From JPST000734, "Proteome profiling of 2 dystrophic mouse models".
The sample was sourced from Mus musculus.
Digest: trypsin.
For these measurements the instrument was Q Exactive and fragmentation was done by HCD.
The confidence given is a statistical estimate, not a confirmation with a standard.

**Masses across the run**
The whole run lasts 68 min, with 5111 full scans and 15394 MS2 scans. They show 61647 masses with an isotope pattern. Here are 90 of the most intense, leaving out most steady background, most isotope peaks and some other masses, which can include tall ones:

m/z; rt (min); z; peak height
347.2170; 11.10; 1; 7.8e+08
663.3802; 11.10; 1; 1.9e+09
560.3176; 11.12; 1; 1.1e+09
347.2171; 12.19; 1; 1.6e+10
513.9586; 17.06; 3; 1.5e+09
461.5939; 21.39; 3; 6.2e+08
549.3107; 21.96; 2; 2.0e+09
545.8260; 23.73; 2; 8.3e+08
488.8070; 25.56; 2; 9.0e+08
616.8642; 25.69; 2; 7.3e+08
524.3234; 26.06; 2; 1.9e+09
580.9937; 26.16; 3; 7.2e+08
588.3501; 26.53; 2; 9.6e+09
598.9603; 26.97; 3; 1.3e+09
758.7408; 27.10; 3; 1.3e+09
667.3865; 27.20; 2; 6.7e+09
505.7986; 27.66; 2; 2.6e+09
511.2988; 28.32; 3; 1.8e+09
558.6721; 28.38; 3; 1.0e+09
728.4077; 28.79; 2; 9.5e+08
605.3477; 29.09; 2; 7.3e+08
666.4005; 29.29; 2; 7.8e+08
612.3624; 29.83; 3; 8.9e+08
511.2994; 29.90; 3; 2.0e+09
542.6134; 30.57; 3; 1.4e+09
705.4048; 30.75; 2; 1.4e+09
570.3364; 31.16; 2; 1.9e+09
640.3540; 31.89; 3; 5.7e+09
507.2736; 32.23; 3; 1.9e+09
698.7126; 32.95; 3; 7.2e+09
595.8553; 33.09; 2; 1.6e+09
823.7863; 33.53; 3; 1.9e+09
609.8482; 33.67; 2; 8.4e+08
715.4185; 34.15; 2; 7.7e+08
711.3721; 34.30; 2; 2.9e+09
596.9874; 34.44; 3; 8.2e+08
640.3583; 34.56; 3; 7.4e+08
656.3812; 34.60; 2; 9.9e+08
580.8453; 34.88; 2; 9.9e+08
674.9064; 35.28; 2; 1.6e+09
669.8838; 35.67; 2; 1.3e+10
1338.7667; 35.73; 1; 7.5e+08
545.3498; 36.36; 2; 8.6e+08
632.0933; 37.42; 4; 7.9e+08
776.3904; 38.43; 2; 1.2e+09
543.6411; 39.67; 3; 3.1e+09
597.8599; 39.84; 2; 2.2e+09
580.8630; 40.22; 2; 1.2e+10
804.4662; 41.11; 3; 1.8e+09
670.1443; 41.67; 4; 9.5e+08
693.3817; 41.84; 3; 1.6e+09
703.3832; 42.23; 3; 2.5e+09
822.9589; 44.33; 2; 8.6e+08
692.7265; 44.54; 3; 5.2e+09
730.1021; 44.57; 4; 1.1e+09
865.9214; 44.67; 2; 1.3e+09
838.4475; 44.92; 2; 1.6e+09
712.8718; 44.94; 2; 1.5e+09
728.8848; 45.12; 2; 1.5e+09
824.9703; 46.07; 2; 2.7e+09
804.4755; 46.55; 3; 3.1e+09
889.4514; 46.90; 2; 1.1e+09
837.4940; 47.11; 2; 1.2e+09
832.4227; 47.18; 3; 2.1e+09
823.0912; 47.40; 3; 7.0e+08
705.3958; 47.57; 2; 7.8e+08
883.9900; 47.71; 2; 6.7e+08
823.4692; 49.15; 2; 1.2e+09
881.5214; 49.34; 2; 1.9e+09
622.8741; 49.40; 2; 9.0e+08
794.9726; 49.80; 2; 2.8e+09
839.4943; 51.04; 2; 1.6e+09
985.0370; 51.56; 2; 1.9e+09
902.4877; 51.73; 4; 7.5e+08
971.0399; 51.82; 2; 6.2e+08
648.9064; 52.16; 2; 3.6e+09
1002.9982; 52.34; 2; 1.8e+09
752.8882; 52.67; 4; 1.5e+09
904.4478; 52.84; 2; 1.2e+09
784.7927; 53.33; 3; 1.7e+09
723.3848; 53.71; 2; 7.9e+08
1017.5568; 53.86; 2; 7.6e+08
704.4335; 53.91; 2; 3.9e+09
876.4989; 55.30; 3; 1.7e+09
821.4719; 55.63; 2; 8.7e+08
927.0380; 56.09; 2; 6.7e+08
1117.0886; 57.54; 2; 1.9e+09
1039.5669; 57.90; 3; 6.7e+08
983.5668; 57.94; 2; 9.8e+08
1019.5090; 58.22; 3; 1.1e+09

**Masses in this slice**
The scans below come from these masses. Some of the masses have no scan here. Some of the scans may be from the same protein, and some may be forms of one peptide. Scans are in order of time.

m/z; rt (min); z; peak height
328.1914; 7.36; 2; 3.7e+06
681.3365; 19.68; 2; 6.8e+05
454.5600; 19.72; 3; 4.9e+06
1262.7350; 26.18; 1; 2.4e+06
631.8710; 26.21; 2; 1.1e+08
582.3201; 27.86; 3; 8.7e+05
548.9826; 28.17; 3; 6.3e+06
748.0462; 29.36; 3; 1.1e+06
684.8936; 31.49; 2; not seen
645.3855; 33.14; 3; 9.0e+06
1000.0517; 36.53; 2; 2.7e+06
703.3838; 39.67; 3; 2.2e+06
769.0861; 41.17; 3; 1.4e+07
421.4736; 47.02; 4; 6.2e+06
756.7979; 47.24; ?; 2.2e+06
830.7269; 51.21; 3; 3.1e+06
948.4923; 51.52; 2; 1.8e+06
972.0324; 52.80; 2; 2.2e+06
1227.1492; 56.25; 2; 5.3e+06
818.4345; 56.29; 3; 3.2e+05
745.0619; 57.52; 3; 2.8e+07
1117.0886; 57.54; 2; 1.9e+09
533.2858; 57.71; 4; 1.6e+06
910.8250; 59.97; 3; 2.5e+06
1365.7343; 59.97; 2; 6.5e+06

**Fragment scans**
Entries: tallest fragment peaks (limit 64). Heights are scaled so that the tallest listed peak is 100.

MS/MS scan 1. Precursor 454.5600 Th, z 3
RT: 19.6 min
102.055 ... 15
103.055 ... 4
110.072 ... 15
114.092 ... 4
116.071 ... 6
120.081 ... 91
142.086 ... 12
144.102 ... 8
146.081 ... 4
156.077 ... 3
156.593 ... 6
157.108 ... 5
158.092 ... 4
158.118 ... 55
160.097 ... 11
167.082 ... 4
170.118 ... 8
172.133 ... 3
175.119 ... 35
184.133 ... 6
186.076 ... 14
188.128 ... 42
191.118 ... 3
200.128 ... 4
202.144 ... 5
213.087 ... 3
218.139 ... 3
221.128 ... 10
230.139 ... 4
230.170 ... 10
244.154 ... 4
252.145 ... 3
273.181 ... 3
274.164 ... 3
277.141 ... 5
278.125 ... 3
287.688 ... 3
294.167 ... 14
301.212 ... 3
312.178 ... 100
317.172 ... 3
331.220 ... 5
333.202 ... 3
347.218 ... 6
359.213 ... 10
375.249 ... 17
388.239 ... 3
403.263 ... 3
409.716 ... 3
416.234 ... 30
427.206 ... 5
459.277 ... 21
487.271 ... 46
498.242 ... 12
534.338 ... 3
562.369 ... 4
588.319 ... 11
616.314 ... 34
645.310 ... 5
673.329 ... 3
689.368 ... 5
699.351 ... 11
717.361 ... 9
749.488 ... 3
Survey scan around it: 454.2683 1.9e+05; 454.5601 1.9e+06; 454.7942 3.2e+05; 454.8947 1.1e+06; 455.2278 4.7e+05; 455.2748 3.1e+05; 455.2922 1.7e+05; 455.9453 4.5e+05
Peptide candidates:
#1 [TMT6plex]-EGAETFADHR	0.99
From: Talin-1 (Tln1, P26039)
Explained peaks: {"imm(E)": 102.055, "imm(H)": 110.072, "imm(F)": 120.081, "y(2)++": 156.593, "y(1)-H2O": 157.108, "y(1)-NH3": 158.092, "y(1)": 175.119, "intact tag": 230.170, "y(2)-H2O": 294.167, "y(2)": 312.178, "a(1)": 331.220, "b(1)": 359.213, "a(2)": 388.239, "b(2)": 416.234, "y(3)": 427.206, "a(3)": 459.277, "b(3)": 487.271, "y(4)": 498.242, "a(4)": 588.319, "b(4)": 616.314, "y(5)": 645.310, "a(5)": 689.368, "b(5)-H2O": 699.351, "b(5)": 717.361}

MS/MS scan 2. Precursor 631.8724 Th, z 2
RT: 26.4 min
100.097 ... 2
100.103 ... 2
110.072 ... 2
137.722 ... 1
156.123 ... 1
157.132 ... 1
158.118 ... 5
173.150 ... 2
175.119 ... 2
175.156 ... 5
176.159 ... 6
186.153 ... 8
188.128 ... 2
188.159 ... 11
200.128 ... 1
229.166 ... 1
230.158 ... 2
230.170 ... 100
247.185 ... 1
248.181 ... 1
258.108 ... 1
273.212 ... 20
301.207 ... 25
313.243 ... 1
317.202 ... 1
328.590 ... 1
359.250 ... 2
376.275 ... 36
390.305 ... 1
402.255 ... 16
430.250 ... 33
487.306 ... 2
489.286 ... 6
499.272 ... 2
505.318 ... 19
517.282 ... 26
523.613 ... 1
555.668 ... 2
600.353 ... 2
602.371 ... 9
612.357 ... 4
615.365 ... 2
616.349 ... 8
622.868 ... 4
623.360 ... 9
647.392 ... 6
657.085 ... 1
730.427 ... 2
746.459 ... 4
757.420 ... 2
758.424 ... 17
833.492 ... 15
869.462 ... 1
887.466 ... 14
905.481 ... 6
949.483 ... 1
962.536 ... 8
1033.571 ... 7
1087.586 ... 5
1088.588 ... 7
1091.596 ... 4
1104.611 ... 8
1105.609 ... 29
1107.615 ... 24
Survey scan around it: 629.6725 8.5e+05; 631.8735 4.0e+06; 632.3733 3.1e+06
Peptide candidates:
#1 [TMT6plex]-AESLQEK[TMT6plex]	0.98
From: Synaptopodin 2-like protein (Synpo2l, Q8BWB1)
Explained peaks: {"intact tag": 230.170, "int. QE": 258.108, "a(1)": 273.212, "b(1)": 301.207, "y(1)-NH3": 359.250, "y(1)": 376.275, "a(2)": 402.255, "b(2)": 430.250, "y(2)-H2O": 487.306, "a(3)": 489.286, "b(3)-H2O": 499.272, "y(2)": 505.318, "b(3)": 517.282, "b(4)-H2O": 612.357, "y(3)-H2O": 615.365, "y(3)-NH3": 616.349, "precursor-H2O++": 622.868, "precursor-NH3++": 623.360, "a(5)": 730.427, "y(4)": 746.459, "b(5)": 758.424, "y(5)": 833.492, "b(6)-H2O": 869.462, "b(6)": 887.466, "y(6)": 962.536}

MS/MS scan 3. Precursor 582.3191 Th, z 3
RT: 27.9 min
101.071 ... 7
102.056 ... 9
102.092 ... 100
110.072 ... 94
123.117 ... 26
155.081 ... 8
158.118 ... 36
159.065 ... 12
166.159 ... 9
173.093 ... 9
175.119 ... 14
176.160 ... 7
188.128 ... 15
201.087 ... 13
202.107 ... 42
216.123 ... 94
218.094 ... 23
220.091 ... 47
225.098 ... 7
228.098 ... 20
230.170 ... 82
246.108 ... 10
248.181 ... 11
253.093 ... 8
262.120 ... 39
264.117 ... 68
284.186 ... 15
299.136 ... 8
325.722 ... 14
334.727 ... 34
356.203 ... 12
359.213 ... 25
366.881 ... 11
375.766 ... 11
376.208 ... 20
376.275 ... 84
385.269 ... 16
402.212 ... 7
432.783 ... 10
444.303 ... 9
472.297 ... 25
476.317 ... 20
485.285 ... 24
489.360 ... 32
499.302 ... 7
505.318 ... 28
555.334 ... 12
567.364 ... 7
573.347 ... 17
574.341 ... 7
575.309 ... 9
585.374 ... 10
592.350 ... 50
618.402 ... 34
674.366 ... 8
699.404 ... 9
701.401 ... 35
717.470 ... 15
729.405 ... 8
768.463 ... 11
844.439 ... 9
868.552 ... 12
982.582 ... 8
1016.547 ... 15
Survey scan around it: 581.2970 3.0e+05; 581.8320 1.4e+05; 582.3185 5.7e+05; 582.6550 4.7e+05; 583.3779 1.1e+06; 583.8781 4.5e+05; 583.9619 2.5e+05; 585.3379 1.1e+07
Peptide candidates:
#1 [TMT6plex]-EITQISDHSEK[TMT6plex]	0.99
From: Proliferation marker protein Ki-67 (Mki67, E9PVX6)
Explained peaks: {"imm(Q)": 101.071, "imm(E)": 102.056, "imm(H)": 110.072, "intact tag": 230.170, "y(4)-H2O++": 356.203, "b(1)": 359.213, "y(1)": 376.275, "a(2)": 444.303, "b(2)": 472.297, "y(2)": 505.318, "b(3)-H2O": 555.334, "b(3)": 573.347, "y(3)-H2O": 574.341, "y(3)": 592.350, "b(4)": 701.401, "y(4)": 729.405, "y(5)": 844.439, "b(7)": 1016.547}

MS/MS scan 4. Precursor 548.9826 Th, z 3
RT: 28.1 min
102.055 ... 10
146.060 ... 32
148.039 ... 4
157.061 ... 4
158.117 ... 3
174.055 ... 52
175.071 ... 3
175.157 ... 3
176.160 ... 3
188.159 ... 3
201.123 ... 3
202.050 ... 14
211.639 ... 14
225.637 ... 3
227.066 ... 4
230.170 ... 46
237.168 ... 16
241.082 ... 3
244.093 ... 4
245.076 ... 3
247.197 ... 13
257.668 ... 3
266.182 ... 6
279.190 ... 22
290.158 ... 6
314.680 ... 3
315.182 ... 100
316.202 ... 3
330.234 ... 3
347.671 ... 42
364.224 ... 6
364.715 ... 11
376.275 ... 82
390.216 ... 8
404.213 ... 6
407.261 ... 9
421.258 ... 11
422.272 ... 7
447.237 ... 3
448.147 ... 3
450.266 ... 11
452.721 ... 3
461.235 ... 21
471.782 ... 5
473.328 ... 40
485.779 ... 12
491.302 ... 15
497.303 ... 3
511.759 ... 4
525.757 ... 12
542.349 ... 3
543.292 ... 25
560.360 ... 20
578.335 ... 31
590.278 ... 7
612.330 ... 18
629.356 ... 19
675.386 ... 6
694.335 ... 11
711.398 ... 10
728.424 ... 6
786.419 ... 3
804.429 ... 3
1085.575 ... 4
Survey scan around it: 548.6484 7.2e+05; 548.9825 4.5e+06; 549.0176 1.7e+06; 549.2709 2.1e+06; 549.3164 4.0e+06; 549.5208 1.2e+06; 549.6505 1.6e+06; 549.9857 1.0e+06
Peptide candidates:
#1 [TMT6plex]-RAGDVLEDSPK[TMT6plex]	0.99
From: Hepatoma-derived growth factor (Hdgf, P51859)
Explained peaks: {"imm(E)": 102.055, "int. ED-H2O": 227.066, "intact tag": 230.170, "y(2)++": 237.168, "int. AGD": 244.093, "int. ED": 245.076, "b(3)++": 257.668, "b(4)++": 315.182, "b(5)++": 364.715, "y(1)": 376.275, "b(6)++": 421.258, "y(2)": 473.328, "b(7)++": 485.779, "b(3)-NH3": 497.303, "y(3)-H2O": 542.349, "b(8)++": 543.292, "y(3)": 560.360, "b(4)-NH3": 612.330, "b(4)": 629.356, "y(4)": 675.386, "b(5)-NH3": 711.398, "b(5)": 728.424, "y(5)-H2O": 786.419, "y(5)": 804.429, "b(8)": 1085.575}

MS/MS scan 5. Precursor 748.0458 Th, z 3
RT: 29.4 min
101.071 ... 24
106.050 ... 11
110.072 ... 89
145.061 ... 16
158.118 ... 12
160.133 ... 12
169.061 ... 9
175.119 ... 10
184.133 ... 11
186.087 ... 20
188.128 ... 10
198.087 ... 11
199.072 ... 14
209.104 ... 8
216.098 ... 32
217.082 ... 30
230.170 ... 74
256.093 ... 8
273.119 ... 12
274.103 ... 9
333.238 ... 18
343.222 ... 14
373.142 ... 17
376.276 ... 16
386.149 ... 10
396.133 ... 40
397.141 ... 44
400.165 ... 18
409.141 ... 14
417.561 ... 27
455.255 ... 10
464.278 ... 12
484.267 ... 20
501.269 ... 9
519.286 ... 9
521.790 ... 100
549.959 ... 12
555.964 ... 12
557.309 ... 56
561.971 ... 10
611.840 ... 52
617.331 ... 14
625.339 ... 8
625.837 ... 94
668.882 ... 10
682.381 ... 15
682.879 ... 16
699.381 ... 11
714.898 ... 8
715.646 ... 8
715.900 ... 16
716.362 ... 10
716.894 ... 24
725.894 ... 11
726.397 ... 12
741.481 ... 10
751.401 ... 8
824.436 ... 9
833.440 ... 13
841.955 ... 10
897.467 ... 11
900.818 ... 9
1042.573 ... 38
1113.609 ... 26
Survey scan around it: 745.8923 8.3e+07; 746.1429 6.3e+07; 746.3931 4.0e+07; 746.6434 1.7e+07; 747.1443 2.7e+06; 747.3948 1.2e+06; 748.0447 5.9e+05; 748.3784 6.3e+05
Peptide candidates:
#1 [TMT6plex]-RLLEGEDAHLSSQQASGQS	0.99
From: Keratin, type I cytoskeletal 16 (KRT16, P08779, Homo sapiens) (or a close relative), a common contaminant
Explained peaks: {"imm(Q)": 101.071, "y(1)": 106.050, "imm(H)": 110.072, "int. SG": 145.061, "int. GQ": 186.087, "int. AH": 209.104, "y(2)-H2O": 216.098, "y(2)-NH3": 217.082, "intact tag": 230.170, "y(3)-H2O": 273.119, "y(3)-NH3": 274.103, "b(6)++": 464.278, "b(7)++": 521.790, "b(8)++": 557.309, "b(9)-NH3++": 617.331, "b(9)++": 625.837, "b(10)++": 682.381, "b(10)++ 13C": 682.879, "b(11)-H2O++": 716.894, "b(11)++": 725.894, "b(11)++ 13C": 726.397, "b(4)": 741.481, "b(13)-H2O++": 824.436, "b(13)++": 833.440, "b(14)++": 897.467, "b(7)": 1042.573, "b(8)": 1113.609}

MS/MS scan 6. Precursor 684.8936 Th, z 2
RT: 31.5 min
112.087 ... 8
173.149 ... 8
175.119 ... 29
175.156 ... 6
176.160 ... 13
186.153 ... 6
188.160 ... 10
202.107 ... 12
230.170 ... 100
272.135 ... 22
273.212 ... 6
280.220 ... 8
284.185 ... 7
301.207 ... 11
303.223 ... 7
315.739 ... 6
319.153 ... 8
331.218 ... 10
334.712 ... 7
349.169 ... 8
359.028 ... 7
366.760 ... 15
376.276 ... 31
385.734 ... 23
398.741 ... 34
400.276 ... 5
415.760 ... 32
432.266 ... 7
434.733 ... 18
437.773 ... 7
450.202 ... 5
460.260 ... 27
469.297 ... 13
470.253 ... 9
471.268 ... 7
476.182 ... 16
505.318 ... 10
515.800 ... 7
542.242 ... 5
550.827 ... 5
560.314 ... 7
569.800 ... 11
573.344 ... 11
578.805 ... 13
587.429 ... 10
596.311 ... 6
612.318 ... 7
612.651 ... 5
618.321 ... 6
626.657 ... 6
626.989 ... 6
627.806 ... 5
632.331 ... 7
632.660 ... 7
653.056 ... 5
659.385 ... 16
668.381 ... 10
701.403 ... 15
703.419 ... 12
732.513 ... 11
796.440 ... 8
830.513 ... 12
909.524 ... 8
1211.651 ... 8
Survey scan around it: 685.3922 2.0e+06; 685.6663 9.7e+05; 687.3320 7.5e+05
Peptide candidates:
#1 [TMT6plex]-TEIQYEK[TMT6plex]	0.99
From: WD repeat and FYVE domain-containing protein 3 (Wdfy3, Q6VNB8)
Explained peaks: {"intact tag": 230.170, "a(1)": 303.223, "b(1)": 331.218, "y(1)": 376.276, "a(2)": 432.266, "b(2)": 460.260, "y(2)": 505.318, "b(3)": 573.344, "y(3)": 668.381, "b(4)": 701.403, "y(4)": 796.440, "y(5)": 909.524}

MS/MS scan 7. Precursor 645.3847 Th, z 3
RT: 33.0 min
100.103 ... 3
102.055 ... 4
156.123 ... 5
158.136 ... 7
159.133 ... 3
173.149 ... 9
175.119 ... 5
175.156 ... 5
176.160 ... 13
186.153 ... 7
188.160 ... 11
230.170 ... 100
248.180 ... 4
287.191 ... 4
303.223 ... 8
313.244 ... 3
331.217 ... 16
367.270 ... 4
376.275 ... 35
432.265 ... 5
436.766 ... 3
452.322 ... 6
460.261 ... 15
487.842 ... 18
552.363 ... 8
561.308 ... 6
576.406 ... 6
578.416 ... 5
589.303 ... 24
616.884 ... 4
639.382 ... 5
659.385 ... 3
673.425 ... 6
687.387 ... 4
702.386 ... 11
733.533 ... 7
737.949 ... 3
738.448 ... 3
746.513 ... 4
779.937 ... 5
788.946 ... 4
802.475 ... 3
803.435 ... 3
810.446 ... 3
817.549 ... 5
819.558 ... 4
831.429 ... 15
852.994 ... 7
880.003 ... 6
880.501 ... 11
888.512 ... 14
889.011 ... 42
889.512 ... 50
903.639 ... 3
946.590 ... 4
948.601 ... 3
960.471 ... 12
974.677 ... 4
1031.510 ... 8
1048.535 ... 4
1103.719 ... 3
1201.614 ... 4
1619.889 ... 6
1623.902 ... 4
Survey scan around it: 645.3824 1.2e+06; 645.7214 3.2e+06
Peptide candidates:
#1 [TMT6plex]-TEELEIEK[TMT6plex]QK[TMT6plex]	0.60
#2 [TMT6plex]-TEELEEIK[TMT6plex]QK[TMT6plex]	0.35
#3 [TMT6plex]-TEELEIEQK[TMT6plex]K[TMT6plex]	0.05
From: Retinal guanylyl cyclase 2 (Gucy2f, Q5SDA5), if the peptide is right
Explained peaks under the best match: {"imm(E)": 102.055, "intact tag": 230.170, "a(1)": 303.223, "b(1)": 331.217, "y(1)": 376.275, "a(2)": 432.265, "b(2)": 460.261, "y(5)++": 552.363, "a(3)": 561.308, "b(3)": 589.303, "y(6)++": 616.884, "precursor-H2O+++": 639.382, "y(7)++": 673.425, "b(4)": 702.386, "y(8)++": 737.949, "y(8)++ 13C": 738.448, "b(9)++": 779.937, "y(9)++": 802.475, "a(5)": 803.435, "b(5)": 831.429, "y(5)": 1103.719}

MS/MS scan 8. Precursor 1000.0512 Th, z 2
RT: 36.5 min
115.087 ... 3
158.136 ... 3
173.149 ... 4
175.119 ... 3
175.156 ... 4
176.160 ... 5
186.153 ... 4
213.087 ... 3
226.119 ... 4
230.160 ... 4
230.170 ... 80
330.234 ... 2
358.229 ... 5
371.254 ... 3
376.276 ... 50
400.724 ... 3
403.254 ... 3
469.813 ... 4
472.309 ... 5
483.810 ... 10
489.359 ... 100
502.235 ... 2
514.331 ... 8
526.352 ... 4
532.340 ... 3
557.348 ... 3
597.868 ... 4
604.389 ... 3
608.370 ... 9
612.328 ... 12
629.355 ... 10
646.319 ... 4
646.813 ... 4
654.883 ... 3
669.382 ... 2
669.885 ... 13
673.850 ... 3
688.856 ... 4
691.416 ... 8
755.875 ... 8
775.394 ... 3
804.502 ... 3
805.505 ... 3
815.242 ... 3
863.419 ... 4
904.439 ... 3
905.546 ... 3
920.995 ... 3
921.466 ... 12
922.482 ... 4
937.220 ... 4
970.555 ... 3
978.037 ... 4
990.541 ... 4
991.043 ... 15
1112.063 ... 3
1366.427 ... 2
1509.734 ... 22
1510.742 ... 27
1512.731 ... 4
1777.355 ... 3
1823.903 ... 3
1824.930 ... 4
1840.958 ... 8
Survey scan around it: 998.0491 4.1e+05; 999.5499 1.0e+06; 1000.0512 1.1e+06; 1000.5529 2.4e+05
Peptide candidates:
#1 [TMT6plex]-QRDYETATLSDIK[TMT6plex] as its M+1 isotope	0.99
From: Alpha-actinin-4 (Actn4, P57780)
Explained peaks: {"intact tag": 230.170, "a(1)": 330.234, "b(1)": 358.229, "y(1)": 376.276, "y(2)": 489.359, "b(2)": 514.331, "y(3)": 604.389, "b(3)-NH3": 612.328, "b(3)": 629.355, "b(10)-H2O++": 688.856, "y(4)": 691.416, "b(4)-NH3": 775.394, "y(5)": 804.502, "y(5) 13C": 805.505, "b(5)-NH3": 904.439, "y(6)": 905.546, "b(5)": 921.466, "precursor-H2O++": 990.541, "precursor-NH3++": 991.043, "b(11)": 1509.734, "b(11) 13C": 1510.742}

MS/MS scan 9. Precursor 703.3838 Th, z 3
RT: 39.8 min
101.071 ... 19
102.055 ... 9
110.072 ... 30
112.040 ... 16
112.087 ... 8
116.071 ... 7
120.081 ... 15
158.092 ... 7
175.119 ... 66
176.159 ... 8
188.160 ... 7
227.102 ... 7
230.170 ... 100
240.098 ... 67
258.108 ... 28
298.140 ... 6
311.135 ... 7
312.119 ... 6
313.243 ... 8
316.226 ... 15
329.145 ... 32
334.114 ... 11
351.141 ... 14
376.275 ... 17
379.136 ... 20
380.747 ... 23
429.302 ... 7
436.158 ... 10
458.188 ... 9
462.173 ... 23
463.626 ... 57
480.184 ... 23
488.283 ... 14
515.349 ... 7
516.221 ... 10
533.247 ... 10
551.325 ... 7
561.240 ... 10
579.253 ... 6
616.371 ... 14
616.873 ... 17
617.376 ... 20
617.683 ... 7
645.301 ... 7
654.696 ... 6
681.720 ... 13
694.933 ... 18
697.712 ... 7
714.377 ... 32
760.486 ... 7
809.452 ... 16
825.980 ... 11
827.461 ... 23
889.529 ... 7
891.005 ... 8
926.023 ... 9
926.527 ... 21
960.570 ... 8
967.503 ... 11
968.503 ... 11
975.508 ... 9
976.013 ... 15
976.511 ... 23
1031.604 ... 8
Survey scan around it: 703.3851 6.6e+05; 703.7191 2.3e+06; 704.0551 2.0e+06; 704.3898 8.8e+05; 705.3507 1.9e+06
Peptide candidates:
#1 [Acetyl]-SQAEFDK[TMT6plex]AAEEVK[TMT6plex]R	0.99
From: Acyl-CoA-binding protein (Dbi, P31786)
Explained peaks: {"imm(Q)": 101.071, "a(1)": 102.055, "imm(R-NH3)": 112.087, "imm(F)": 120.081, "y(1)-NH3": 158.092, "y(1)": 175.119, "intact tag": 230.170, "b(2)-H2O": 240.098, "b(2)": 258.108, "b(3)-H2O": 311.135, "b(3)-NH3": 312.119, "y(3)++": 316.226, "b(3)": 329.145, "y(4)++": 380.747, "b(4)": 458.188, "y(2)-NH3": 515.349, "y(12)+++": 617.683, "y(8)++": 694.933, "precursor-NH3+++": 697.712, "y(4)": 760.486, "y(10)++": 825.980, "y(5)": 889.529, "y(12)++": 926.023, "y(6)": 960.570, "y(7)": 1031.604}

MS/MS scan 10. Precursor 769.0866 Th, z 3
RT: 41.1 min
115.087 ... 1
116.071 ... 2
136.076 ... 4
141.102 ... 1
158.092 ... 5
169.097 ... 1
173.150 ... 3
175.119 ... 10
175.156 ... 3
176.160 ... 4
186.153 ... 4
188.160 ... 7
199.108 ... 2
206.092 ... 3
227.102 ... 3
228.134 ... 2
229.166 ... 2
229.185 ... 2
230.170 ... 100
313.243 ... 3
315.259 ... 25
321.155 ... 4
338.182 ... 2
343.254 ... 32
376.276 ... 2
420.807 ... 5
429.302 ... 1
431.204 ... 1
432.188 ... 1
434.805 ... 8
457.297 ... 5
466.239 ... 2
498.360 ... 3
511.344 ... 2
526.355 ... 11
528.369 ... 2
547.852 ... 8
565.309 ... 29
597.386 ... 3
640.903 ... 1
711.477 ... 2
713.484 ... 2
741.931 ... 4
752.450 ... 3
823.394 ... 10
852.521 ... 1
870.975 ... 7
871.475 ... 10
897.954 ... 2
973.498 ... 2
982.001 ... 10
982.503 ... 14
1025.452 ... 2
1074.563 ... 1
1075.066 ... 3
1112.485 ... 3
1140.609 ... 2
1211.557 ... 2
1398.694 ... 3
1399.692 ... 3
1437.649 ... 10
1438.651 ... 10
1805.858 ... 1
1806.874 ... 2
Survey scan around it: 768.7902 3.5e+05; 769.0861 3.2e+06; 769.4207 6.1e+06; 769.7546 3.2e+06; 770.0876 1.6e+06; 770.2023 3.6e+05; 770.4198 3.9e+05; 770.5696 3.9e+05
Peptide candidates:
#1 [TMT6plex]-LPAK[TMT6plex]PEVSSDE[Methyl]DVQYR	0.75
#2 [TMT6plex]-LPAK[TMT6plex]PEVSSDED[Methyl]VQYR	0.15
From: Trifunctional enzyme subunit alpha, mitochondrial (Hadha, Q8BMS1)
Explained peaks under the best match: {"imm(Y)": 136.076, "int. PA-CO": 141.102, "y(1)-NH3": 158.092, "int. PA": 169.097, "y(1)": 175.119, "int. PE-CO": 199.108, "int. PE": 227.102, "int. VQ": 228.134, "intact tag": 230.170, "a(1)": 315.259, "y(2)-NH3": 321.155, "y(2)": 338.182, "b(1)": 343.254, "int. AK[TMT6plex]": 429.302, "b(4)++": 434.805, "y(3)": 466.239, "b(3)": 511.344, "int. PAK[TMT6plex]": 526.355, "b(6)++": 547.852, "y(4)": 565.309, "b(7)++": 597.386, "b(8)++": 640.903, "b(10)++": 741.931, "int. PAK[TMT6plex]PE": 752.450, "y(6)": 823.394, "b(12)++": 870.975, "b(12)++ 13C": 871.475, "y(13)++": 897.954, "y(15)++": 982.001, "y(15)++ 13C": 982.503, "y(8)": 1025.452, "y(9)": 1112.485, "y(10)": 1211.557, "y(12)": 1437.649, "y(12) 13C": 1438.651}

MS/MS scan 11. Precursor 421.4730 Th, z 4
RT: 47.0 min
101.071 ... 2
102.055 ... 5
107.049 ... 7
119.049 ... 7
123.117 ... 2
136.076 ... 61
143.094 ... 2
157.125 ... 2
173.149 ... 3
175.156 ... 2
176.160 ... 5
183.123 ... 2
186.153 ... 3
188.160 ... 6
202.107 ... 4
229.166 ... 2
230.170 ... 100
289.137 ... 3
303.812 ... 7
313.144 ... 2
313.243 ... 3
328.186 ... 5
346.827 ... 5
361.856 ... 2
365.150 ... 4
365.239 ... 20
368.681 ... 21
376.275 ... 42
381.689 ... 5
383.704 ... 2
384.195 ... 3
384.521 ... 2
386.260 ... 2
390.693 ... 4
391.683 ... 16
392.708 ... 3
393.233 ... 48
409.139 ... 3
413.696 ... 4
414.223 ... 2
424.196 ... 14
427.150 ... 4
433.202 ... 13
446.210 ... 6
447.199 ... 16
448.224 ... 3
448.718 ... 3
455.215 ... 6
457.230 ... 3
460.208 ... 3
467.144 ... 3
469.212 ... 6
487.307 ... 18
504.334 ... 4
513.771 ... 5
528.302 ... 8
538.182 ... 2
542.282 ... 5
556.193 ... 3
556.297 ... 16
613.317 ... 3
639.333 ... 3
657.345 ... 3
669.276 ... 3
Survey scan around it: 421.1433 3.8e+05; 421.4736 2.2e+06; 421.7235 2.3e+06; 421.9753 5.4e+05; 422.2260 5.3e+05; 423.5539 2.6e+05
Peptide candidates:
#1 [TMT6plex]-YYTLEEIQK[TMT6plex] with a calcium ion in place of two protons (+37.947 Da) (unlocalised)	0.90
From: Cytochrome b5 (Cyb5a, P56395)
Explained peaks: {"imm(Q)": 101.071, "imm(E)": 102.055, "imm(Y)": 136.076, "intact tag": 230.170, "a(1)": 365.239, "y(1)": 376.275, "y(4)-H2O++": 383.704, "y(4)-NH3++": 384.195, "y(4)++": 392.708, "b(1)": 393.233, "int. E[Cation:Ca]IQ": 409.139, "y(5)-H2O++": 448.224, "y(5)-NH3++": 448.718, "y(5)++": 457.230, "y(2)-NH3": 487.307, "y(2)": 504.334, "y(6)++": 513.771, "a(2)": 528.302, "int. EE[Cation:Ca]IQ": 538.182, "b(2)": 556.297, "b(3)-H2O": 639.333, "b(3)": 657.345}

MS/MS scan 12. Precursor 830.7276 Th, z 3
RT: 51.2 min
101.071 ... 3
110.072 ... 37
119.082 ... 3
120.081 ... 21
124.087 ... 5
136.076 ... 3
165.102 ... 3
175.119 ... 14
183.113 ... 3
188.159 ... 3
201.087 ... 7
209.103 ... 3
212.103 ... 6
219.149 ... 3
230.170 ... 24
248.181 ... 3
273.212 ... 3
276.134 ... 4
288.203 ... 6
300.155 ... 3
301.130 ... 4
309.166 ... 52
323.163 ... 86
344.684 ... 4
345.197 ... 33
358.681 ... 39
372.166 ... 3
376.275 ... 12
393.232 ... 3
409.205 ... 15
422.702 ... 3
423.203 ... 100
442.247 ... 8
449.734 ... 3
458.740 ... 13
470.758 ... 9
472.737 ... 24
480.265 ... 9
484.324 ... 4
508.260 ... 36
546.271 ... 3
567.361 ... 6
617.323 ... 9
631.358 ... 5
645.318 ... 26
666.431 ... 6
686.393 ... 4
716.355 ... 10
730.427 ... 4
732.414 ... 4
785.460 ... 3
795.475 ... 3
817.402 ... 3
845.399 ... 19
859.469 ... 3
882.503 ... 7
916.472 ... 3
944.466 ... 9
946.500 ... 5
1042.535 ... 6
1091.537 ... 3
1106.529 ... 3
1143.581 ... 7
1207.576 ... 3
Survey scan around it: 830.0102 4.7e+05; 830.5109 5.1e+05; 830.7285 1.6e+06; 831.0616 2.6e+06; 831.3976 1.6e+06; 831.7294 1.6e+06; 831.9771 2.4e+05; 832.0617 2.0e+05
Peptide candidates:
#1 [TMT6plex]-DYHAEVFQTC[Carbamidomethyl]SEVM[Oxidation]M[Oxidation]LIR	0.99
From: Enoyl-CoA hydratase domain-containing protein 3, mitochondrial (Echdc3, Q9D7J9)
Explained peaks: {"imm(Q)": 101.071, "imm(H)": 110.072, "imm(F)": 120.081, "imm(Y)": 136.076, "y(1)": 175.119, "int. AE": 201.087, "int. HA": 209.103, "intact tag": 230.170, "int. FQ": 276.134, "y(2)": 288.203, "int. AEV": 300.155, "int. YH": 301.130, "b(3)++": 323.163, "b(1)": 345.197, "b(4)++": 358.681, "int. YHA": 372.166, "b(5)++": 423.203, "b(6)++": 472.737, "a(2)": 480.265, "y(4)-CH4SO": 484.324, "b(2)": 508.260, "b(7)++": 546.271, "a(3)": 617.323, "y(5)-CH4SO": 631.358, "b(3)": 645.318, "b(4)": 716.355, "y(6)-CH4SO": 730.427, "a(5)": 817.402, "b(5)": 845.399, "y(7)-CH4SO": 859.469, "a(6)": 916.472, "b(6)": 944.466, "y(8)-CH4SO": 946.500, "b(7)": 1091.537, "y(9)-CH4SO": 1106.529, "y(10)-CH4SO": 1207.576}

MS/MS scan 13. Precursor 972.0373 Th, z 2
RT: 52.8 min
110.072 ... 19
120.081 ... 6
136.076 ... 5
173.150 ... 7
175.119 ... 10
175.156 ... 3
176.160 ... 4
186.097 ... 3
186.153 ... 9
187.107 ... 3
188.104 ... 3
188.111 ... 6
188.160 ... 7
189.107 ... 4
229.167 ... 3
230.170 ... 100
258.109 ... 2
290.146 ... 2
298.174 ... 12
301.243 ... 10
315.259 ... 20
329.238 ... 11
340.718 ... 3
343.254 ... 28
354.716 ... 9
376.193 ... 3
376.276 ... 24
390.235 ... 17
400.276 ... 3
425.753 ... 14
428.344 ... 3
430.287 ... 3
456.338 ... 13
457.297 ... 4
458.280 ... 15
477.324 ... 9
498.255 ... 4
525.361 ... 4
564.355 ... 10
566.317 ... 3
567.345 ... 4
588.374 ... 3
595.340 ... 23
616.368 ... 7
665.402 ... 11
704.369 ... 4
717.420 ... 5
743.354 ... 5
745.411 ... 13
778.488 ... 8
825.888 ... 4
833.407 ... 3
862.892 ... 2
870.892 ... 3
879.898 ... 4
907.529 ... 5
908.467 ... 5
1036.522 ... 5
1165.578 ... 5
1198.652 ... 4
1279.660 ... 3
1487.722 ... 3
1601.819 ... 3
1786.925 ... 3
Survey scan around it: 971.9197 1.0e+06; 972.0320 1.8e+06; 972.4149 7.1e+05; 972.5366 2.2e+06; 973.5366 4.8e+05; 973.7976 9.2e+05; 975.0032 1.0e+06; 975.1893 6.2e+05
Peptide candidates:
#1 [TMT6plex]-LLC[Carbamidomethyl]EYQELTSTK[TMT6plex]	0.90
Explained peaks: {"imm(Y)": 136.076, "intact tag": 230.170, "a(1)": 315.259, "b(1)": 343.254, "y(1)": 376.276, "a(2)": 428.344, "b(2)": 456.338, "y(2)": 477.324, "y(3)": 564.355, "a(3)": 588.374, "b(3)": 616.368, "y(4)": 665.402, "a(4)": 717.420, "b(4)": 745.411, "y(5)": 778.488, "y(6)": 907.529, "b(5)": 908.467, "b(7)": 1165.578, "y(8)": 1198.652, "y(10)": 1487.722}

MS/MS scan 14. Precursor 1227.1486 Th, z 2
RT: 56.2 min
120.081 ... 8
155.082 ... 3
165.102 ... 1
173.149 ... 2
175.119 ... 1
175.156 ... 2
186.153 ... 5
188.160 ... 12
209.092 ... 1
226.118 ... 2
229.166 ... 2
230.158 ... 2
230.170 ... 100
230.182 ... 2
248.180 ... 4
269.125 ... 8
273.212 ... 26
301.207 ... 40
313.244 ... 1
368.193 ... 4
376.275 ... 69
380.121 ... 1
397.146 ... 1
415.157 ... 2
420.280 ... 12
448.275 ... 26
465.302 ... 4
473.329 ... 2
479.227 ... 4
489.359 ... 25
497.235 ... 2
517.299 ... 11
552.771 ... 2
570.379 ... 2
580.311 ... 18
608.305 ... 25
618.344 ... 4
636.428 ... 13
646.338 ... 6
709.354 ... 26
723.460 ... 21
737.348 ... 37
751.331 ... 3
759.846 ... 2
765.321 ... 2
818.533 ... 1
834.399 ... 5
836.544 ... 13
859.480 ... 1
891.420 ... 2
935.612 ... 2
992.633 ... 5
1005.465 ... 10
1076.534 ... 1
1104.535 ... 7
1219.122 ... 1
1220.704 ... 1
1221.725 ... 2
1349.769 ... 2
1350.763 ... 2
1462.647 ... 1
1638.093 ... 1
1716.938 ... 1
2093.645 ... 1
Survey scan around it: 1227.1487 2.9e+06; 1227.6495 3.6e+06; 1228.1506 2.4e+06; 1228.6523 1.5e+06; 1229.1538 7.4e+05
Peptide candidates:
#1 [TMT6plex]-AFC[Carbamidomethyl]EPGNVENNGVLSFIK[TMT6plex]	0.99
From: Tyrosine--tRNA ligase, cytoplasmic (Yars1, Q91WQ3)
Explained peaks: {"imm(F)": 120.081, "int. PG": 155.082, "intact tag": 230.170, "int. PGN": 269.125, "a(1)": 273.212, "b(1)": 301.207, "int. PGNV": 368.193, "y(1)": 376.275, "int. ENNG": 415.157, "a(2)": 420.280, "b(2)": 448.275, "y(2)": 489.359, "int. PGNVE": 497.235, "a(3)": 580.311, "b(3)": 608.305, "y(3)": 636.428, "a(4)": 709.354, "y(4)": 723.460, "b(4)": 737.348, "y(5)-H2O": 818.533, "b(5)": 834.399, "y(5)": 836.544, "b(6)": 891.420, "y(6)": 935.612, "y(7)": 992.633, "b(7)": 1005.465, "a(8)": 1076.534, "b(8)": 1104.535, "y(10)": 1349.769, "y(10) 13C": 1350.763, "y(14)": 1716.938}

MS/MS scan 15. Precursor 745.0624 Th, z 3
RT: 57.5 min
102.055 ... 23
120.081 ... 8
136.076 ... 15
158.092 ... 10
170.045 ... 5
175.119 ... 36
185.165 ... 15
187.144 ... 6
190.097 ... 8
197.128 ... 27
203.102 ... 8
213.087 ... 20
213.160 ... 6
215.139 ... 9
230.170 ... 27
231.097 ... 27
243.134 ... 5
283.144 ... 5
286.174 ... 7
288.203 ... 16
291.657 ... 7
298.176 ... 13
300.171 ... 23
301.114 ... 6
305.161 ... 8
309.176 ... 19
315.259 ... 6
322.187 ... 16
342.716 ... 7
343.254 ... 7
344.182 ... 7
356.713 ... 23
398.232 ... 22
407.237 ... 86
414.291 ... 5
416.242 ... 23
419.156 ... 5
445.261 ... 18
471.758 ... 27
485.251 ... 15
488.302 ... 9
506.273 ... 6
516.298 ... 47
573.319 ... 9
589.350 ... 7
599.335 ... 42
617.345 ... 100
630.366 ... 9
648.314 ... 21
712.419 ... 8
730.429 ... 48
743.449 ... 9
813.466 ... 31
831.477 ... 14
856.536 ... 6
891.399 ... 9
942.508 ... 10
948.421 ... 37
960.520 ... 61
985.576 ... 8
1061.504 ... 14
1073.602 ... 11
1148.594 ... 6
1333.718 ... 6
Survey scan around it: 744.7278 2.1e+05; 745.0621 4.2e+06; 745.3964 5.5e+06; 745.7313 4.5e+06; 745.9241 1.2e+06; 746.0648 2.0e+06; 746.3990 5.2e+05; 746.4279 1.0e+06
Peptide candidates:
#1 [TMT6plex]-TNATITELVIGNEYYFR	0.99
From: Myosin-binding protein C, slow-type (Mybpc1, Q6P6L5)
Explained peaks: {"imm(E)": 102.055, "imm(F)": 120.081, "imm(Y)": 136.076, "y(1)-NH3": 158.092, "y(1)": 175.119, "int. LV-CO": 185.165, "int. TI-CO": 187.144, "int. TI-H2O": 197.128, "int. TE-CO": 203.102, "int. TE-H2O": 213.087, "int. LV": 213.160, "int. TI": 215.139, "intact tag": 230.170, "int. TE": 231.097, "int. EL": 243.134, "int. ATI": 286.174, "int. GNE": 301.114, "y(2)-NH3": 305.161, "y(2)": 322.187, "int. ITE": 344.182, "b(2)": 445.261, "y(3)": 485.251, "a(3)": 488.302, "b(3)": 516.298, "a(4)": 589.350, "b(4)-H2O": 599.335, "b(4)": 617.345, "y(4)": 648.314, "b(5)-H2O": 712.419, "b(5)": 730.429, "b(6)-H2O": 813.466, "b(6)": 831.477, "y(6)": 891.399, "b(7)-H2O": 942.508, "y(7)": 948.421, "b(7)": 960.520, "y(8)": 1061.504, "b(8)": 1073.602}

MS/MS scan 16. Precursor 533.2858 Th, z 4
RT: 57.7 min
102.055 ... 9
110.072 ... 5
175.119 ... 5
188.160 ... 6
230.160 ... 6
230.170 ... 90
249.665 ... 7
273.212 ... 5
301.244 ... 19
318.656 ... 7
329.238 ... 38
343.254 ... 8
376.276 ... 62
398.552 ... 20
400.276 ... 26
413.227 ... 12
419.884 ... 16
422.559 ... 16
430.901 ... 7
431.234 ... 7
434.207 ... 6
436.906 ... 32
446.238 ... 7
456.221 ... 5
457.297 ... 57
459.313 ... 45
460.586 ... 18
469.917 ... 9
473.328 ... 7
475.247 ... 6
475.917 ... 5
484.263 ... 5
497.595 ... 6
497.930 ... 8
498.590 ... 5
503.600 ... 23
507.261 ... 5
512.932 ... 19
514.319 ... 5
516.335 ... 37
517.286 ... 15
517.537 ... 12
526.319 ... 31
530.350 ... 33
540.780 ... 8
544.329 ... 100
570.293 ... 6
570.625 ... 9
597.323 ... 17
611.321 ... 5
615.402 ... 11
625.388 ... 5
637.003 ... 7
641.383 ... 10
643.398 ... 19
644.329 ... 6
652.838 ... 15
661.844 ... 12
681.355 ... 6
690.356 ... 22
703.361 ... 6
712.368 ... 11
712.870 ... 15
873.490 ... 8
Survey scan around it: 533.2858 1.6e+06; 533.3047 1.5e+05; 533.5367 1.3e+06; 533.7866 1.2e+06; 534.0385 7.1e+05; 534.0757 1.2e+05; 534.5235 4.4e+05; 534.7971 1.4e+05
Peptide candidates:
#1 [TMT6plex]-VAGSVTELIQAAEAM[Oxidation]K[TMT6plex], carrying a calcium ion in place of two protons (+37.947 Da) at an undetermined site	0.40
From: Talin-1 (Tln1, P26039), if the peptide is right
Explained peaks: {"imm(E)": 102.055, "intact tag": 230.170, "a(1)": 301.244, "b(1)": 329.238, "y(1)": 376.276, "b(2)": 400.276, "b(3)": 457.297, "y(2)-CH4SO": 459.313, "a(4)": 516.335, "precursor-CH4SO++++": 517.286, "precursor-CH4SO++++ 13C": 517.537, "b(4)-H2O": 526.319, "y(3)-CH4SO": 530.350, "b(4)": 544.329, "a(5)": 615.402, "b(5)-H2O": 625.388, "b(5)": 643.398, "b(7)": 873.490}

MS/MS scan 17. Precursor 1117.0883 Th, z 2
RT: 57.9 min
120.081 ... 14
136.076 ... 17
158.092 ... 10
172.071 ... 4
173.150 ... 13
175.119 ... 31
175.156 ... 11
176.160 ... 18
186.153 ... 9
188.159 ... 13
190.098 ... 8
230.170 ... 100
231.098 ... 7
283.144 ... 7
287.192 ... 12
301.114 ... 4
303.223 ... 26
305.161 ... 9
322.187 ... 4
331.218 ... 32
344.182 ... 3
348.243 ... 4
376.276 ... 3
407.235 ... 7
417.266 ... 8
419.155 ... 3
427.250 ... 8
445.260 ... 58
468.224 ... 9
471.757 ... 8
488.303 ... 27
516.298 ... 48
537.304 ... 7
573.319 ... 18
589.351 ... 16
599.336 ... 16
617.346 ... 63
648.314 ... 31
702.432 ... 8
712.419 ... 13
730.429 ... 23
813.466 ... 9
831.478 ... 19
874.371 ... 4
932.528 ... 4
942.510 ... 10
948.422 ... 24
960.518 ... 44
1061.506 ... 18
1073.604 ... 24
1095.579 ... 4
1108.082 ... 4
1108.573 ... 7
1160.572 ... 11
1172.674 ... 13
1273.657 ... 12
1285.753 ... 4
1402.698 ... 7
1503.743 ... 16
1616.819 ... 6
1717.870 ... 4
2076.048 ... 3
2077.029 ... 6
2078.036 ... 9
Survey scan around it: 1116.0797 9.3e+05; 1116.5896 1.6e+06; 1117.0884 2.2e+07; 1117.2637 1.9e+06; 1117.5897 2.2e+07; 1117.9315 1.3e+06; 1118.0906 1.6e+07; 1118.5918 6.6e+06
The same neutral mass as scan 15, at another charge and at about the same time. The peaks in common include scan 15's b(6), b(7), b(8), y(1), y(2), y(4), y(7) and y(8).
Peptide candidates:
#1 [TMT6plex]-TNATITELVIGNEYYFR	0.99
From: Myosin-binding protein C, slow-type (Mybpc1, Q6P6L5)
Explained peaks: {"imm(F)": 120.081, "imm(Y)": 136.076, "y(1)-NH3": 158.092, "int. GN": 172.071, "y(1)": 175.119, "intact tag": 230.170, "int. TE": 231.098, "int. GNE": 301.114, "a(1)": 303.223, "y(2)-NH3": 305.161, "y(2)": 322.187, "b(1)": 331.218, "int. ITE": 344.182, "a(2)": 417.266, "b(2)-H2O": 427.250, "b(2)": 445.260, "y(3)-NH3": 468.224, "a(3)": 488.303, "b(3)": 516.298, "a(4)": 589.351, "b(4)-H2O": 599.336, "b(4)": 617.346, "y(4)": 648.314, "a(5)": 702.432, "b(5)-H2O": 712.419, "b(5)": 730.429, "b(6)-H2O": 813.466, "b(6)": 831.478, "y(6)-NH3": 874.371, "a(7)": 932.528, "b(7)-H2O": 942.510, "y(7)": 948.422, "b(7)": 960.518, "y(8)": 1061.506, "b(8)": 1073.604, "precursor-H2O++": 1108.082, "precursor-NH3++": 1108.573, "y(9)": 1160.572, "b(9)": 1172.674, "y(10)": 1273.657, "b(10)": 1285.753, "y(11)": 1402.698, "y(12)": 1503.743, "y(13)": 1616.819, "y(14)": 1717.870}

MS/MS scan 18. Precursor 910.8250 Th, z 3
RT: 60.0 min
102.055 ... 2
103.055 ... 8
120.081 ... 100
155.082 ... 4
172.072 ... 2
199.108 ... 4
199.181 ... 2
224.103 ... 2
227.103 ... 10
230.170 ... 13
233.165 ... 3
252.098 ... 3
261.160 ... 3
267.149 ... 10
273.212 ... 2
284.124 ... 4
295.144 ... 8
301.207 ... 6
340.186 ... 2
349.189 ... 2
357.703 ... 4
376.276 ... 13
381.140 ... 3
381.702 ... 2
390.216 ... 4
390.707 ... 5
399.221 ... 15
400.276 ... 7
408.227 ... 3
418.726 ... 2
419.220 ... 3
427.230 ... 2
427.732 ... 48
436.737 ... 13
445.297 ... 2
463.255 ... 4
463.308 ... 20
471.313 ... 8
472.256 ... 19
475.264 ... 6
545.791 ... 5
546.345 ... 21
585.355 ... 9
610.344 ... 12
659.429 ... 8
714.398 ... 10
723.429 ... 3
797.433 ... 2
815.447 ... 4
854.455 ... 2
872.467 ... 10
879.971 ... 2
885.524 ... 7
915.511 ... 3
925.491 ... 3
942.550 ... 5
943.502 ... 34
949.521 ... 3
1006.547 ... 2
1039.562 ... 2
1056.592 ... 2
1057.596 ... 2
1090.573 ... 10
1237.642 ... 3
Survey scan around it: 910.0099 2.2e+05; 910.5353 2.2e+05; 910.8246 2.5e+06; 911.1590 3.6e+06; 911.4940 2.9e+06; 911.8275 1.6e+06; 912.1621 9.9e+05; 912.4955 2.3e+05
Peptide candidates:
#1 [TMT6plex]-AVANETGAFFFLINGPEIM[Oxidation]SK[TMT6plex]	0.99
From: Transitional endoplasmic reticulum ATPase (Vcp, Q01853)
Explained peaks: {"imm(E)": 102.055, "imm(F)": 120.081, "int. GP": 155.082, "int. NG": 172.072, "int. PE-CO": 199.108, "int. PE": 227.103, "intact tag": 230.170, "int. FL-CO": 233.165, "int. FL": 261.160, "int. FF-CO": 267.149, "a(1)": 273.212, "int. GPE": 284.124, "int. FF": 295.144, "b(1)": 301.207, "int. PEI": 340.186, "y(1)": 376.276, "b(2)": 400.276, "int. FFL": 408.227, "y(2)-H2O": 445.297, "y(2)": 463.308, "b(3)": 471.313, "y(6)++": 475.264, "y(3)-CH4SO": 546.345, "b(4)": 585.355, "y(3)": 610.344, "y(4)-CH4SO": 659.429, "b(5)": 714.398, "y(4)": 723.429, "b(6)-H2O": 797.433, "b(6)": 815.447, "b(7)-H2O": 854.455, "b(7)": 872.467, "y(6)-CH4SO": 885.524, "a(8)": 915.511, "b(8)-H2O": 925.491, "y(7)-CH4SO": 942.550, "b(8)": 943.502, "y(6)": 949.521, "y(7)": 1006.547, "y(8)-CH4SO": 1056.592, "y(8)-CH4SO 13C": 1057.596, "b(9)": 1090.573, "b(10)": 1237.642}

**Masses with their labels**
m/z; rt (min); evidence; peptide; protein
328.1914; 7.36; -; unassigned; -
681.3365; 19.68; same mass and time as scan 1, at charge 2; [TMT6plex]-EGAETFADHR; Tln1
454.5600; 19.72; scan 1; [TMT6plex]-EGAETFADHR; Tln1
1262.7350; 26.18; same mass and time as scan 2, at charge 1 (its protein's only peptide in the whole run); [TMT6plex]-AESLQEK[TMT6plex]; Synpo2l (rests on one peptide)
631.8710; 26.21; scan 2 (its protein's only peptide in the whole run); [TMT6plex]-AESLQEK[TMT6plex]; Synpo2l (rests on one peptide)
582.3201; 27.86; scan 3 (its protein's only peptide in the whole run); [TMT6plex]-EITQISDHSEK[TMT6plex]; Mki67 (rests on one peptide)
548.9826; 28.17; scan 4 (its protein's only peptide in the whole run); [TMT6plex]-RAGDVLEDSPK[TMT6plex]; Hdgf (rests on one peptide)
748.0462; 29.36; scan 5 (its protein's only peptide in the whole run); [TMT6plex]-RLLEGEDAHLSSQQASGQS; KRT16 of Homo sapiens (or a close relative), a contaminant (rests on one peptide)
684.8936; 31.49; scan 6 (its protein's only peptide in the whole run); [TMT6plex]-TEIQYEK[TMT6plex]; Wdfy3 (rests on one peptide)
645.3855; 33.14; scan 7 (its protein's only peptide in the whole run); [TMT6plex]-TEELEIEK[TMT6plex]QK[TMT6plex] (uncertain); Gucy2f, if the peptide is right (rests on one peptide)
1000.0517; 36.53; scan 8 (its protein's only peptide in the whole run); [TMT6plex]-QRDYETATLSDIK[TMT6plex] as its M+1 isotope; Actn4 (rests on one peptide)
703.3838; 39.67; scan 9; [Acetyl]-SQAEFDK[TMT6plex]AAEEVK[TMT6plex]R; Dbi
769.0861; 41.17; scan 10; [TMT6plex]-LPAK[TMT6plex]PEVSSDE[Methyl]DVQYR (site uncertain); Hadha
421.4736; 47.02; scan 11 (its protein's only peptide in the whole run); [TMT6plex]-YYTLEEIQK[TMT6plex] + a calcium ion in place of two protons (+37.947 Da) (site open); Cyb5a (rests on one peptide)
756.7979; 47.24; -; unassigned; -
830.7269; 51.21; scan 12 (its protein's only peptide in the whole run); [TMT6plex]-DYHAEVFQTC[Carbamidomethyl]SEVM[Oxidation]M[Oxidation]LIR; Echdc3 (rests on one peptide)
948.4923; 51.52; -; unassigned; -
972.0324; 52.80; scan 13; [TMT6plex]-LLC[Carbamidomethyl]EYQELTSTK[TMT6plex]; -
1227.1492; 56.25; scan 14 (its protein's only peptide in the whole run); [TMT6plex]-AFC[Carbamidomethyl]EPGNVENNGVLSFIK[TMT6plex]; Yars1 (rests on one peptide)
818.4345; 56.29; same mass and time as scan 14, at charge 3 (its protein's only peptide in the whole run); [TMT6plex]-AFC[Carbamidomethyl]EPGNVENNGVLSFIK[TMT6plex]; Yars1 (rests on one peptide)
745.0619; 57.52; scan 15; [TMT6plex]-TNATITELVIGNEYYFR; Mybpc1
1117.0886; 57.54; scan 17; [TMT6plex]-TNATITELVIGNEYYFR; Mybpc1
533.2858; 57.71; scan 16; [TMT6plex]-VAGSVTELIQAAEAM[Oxidation]K[TMT6plex] and a calcium ion in place of two protons (+37.947 Da), position not fixed by the fragments (only a guess); Tln1, if the peptide is right
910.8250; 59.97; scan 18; [TMT6plex]-AVANETGAFFFLINGPEIM[Oxidation]SK[TMT6plex]; Vcp
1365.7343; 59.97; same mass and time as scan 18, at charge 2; [TMT6plex]-AVANETGAFFFLINGPEIM[Oxidation]SK[TMT6plex]; Vcp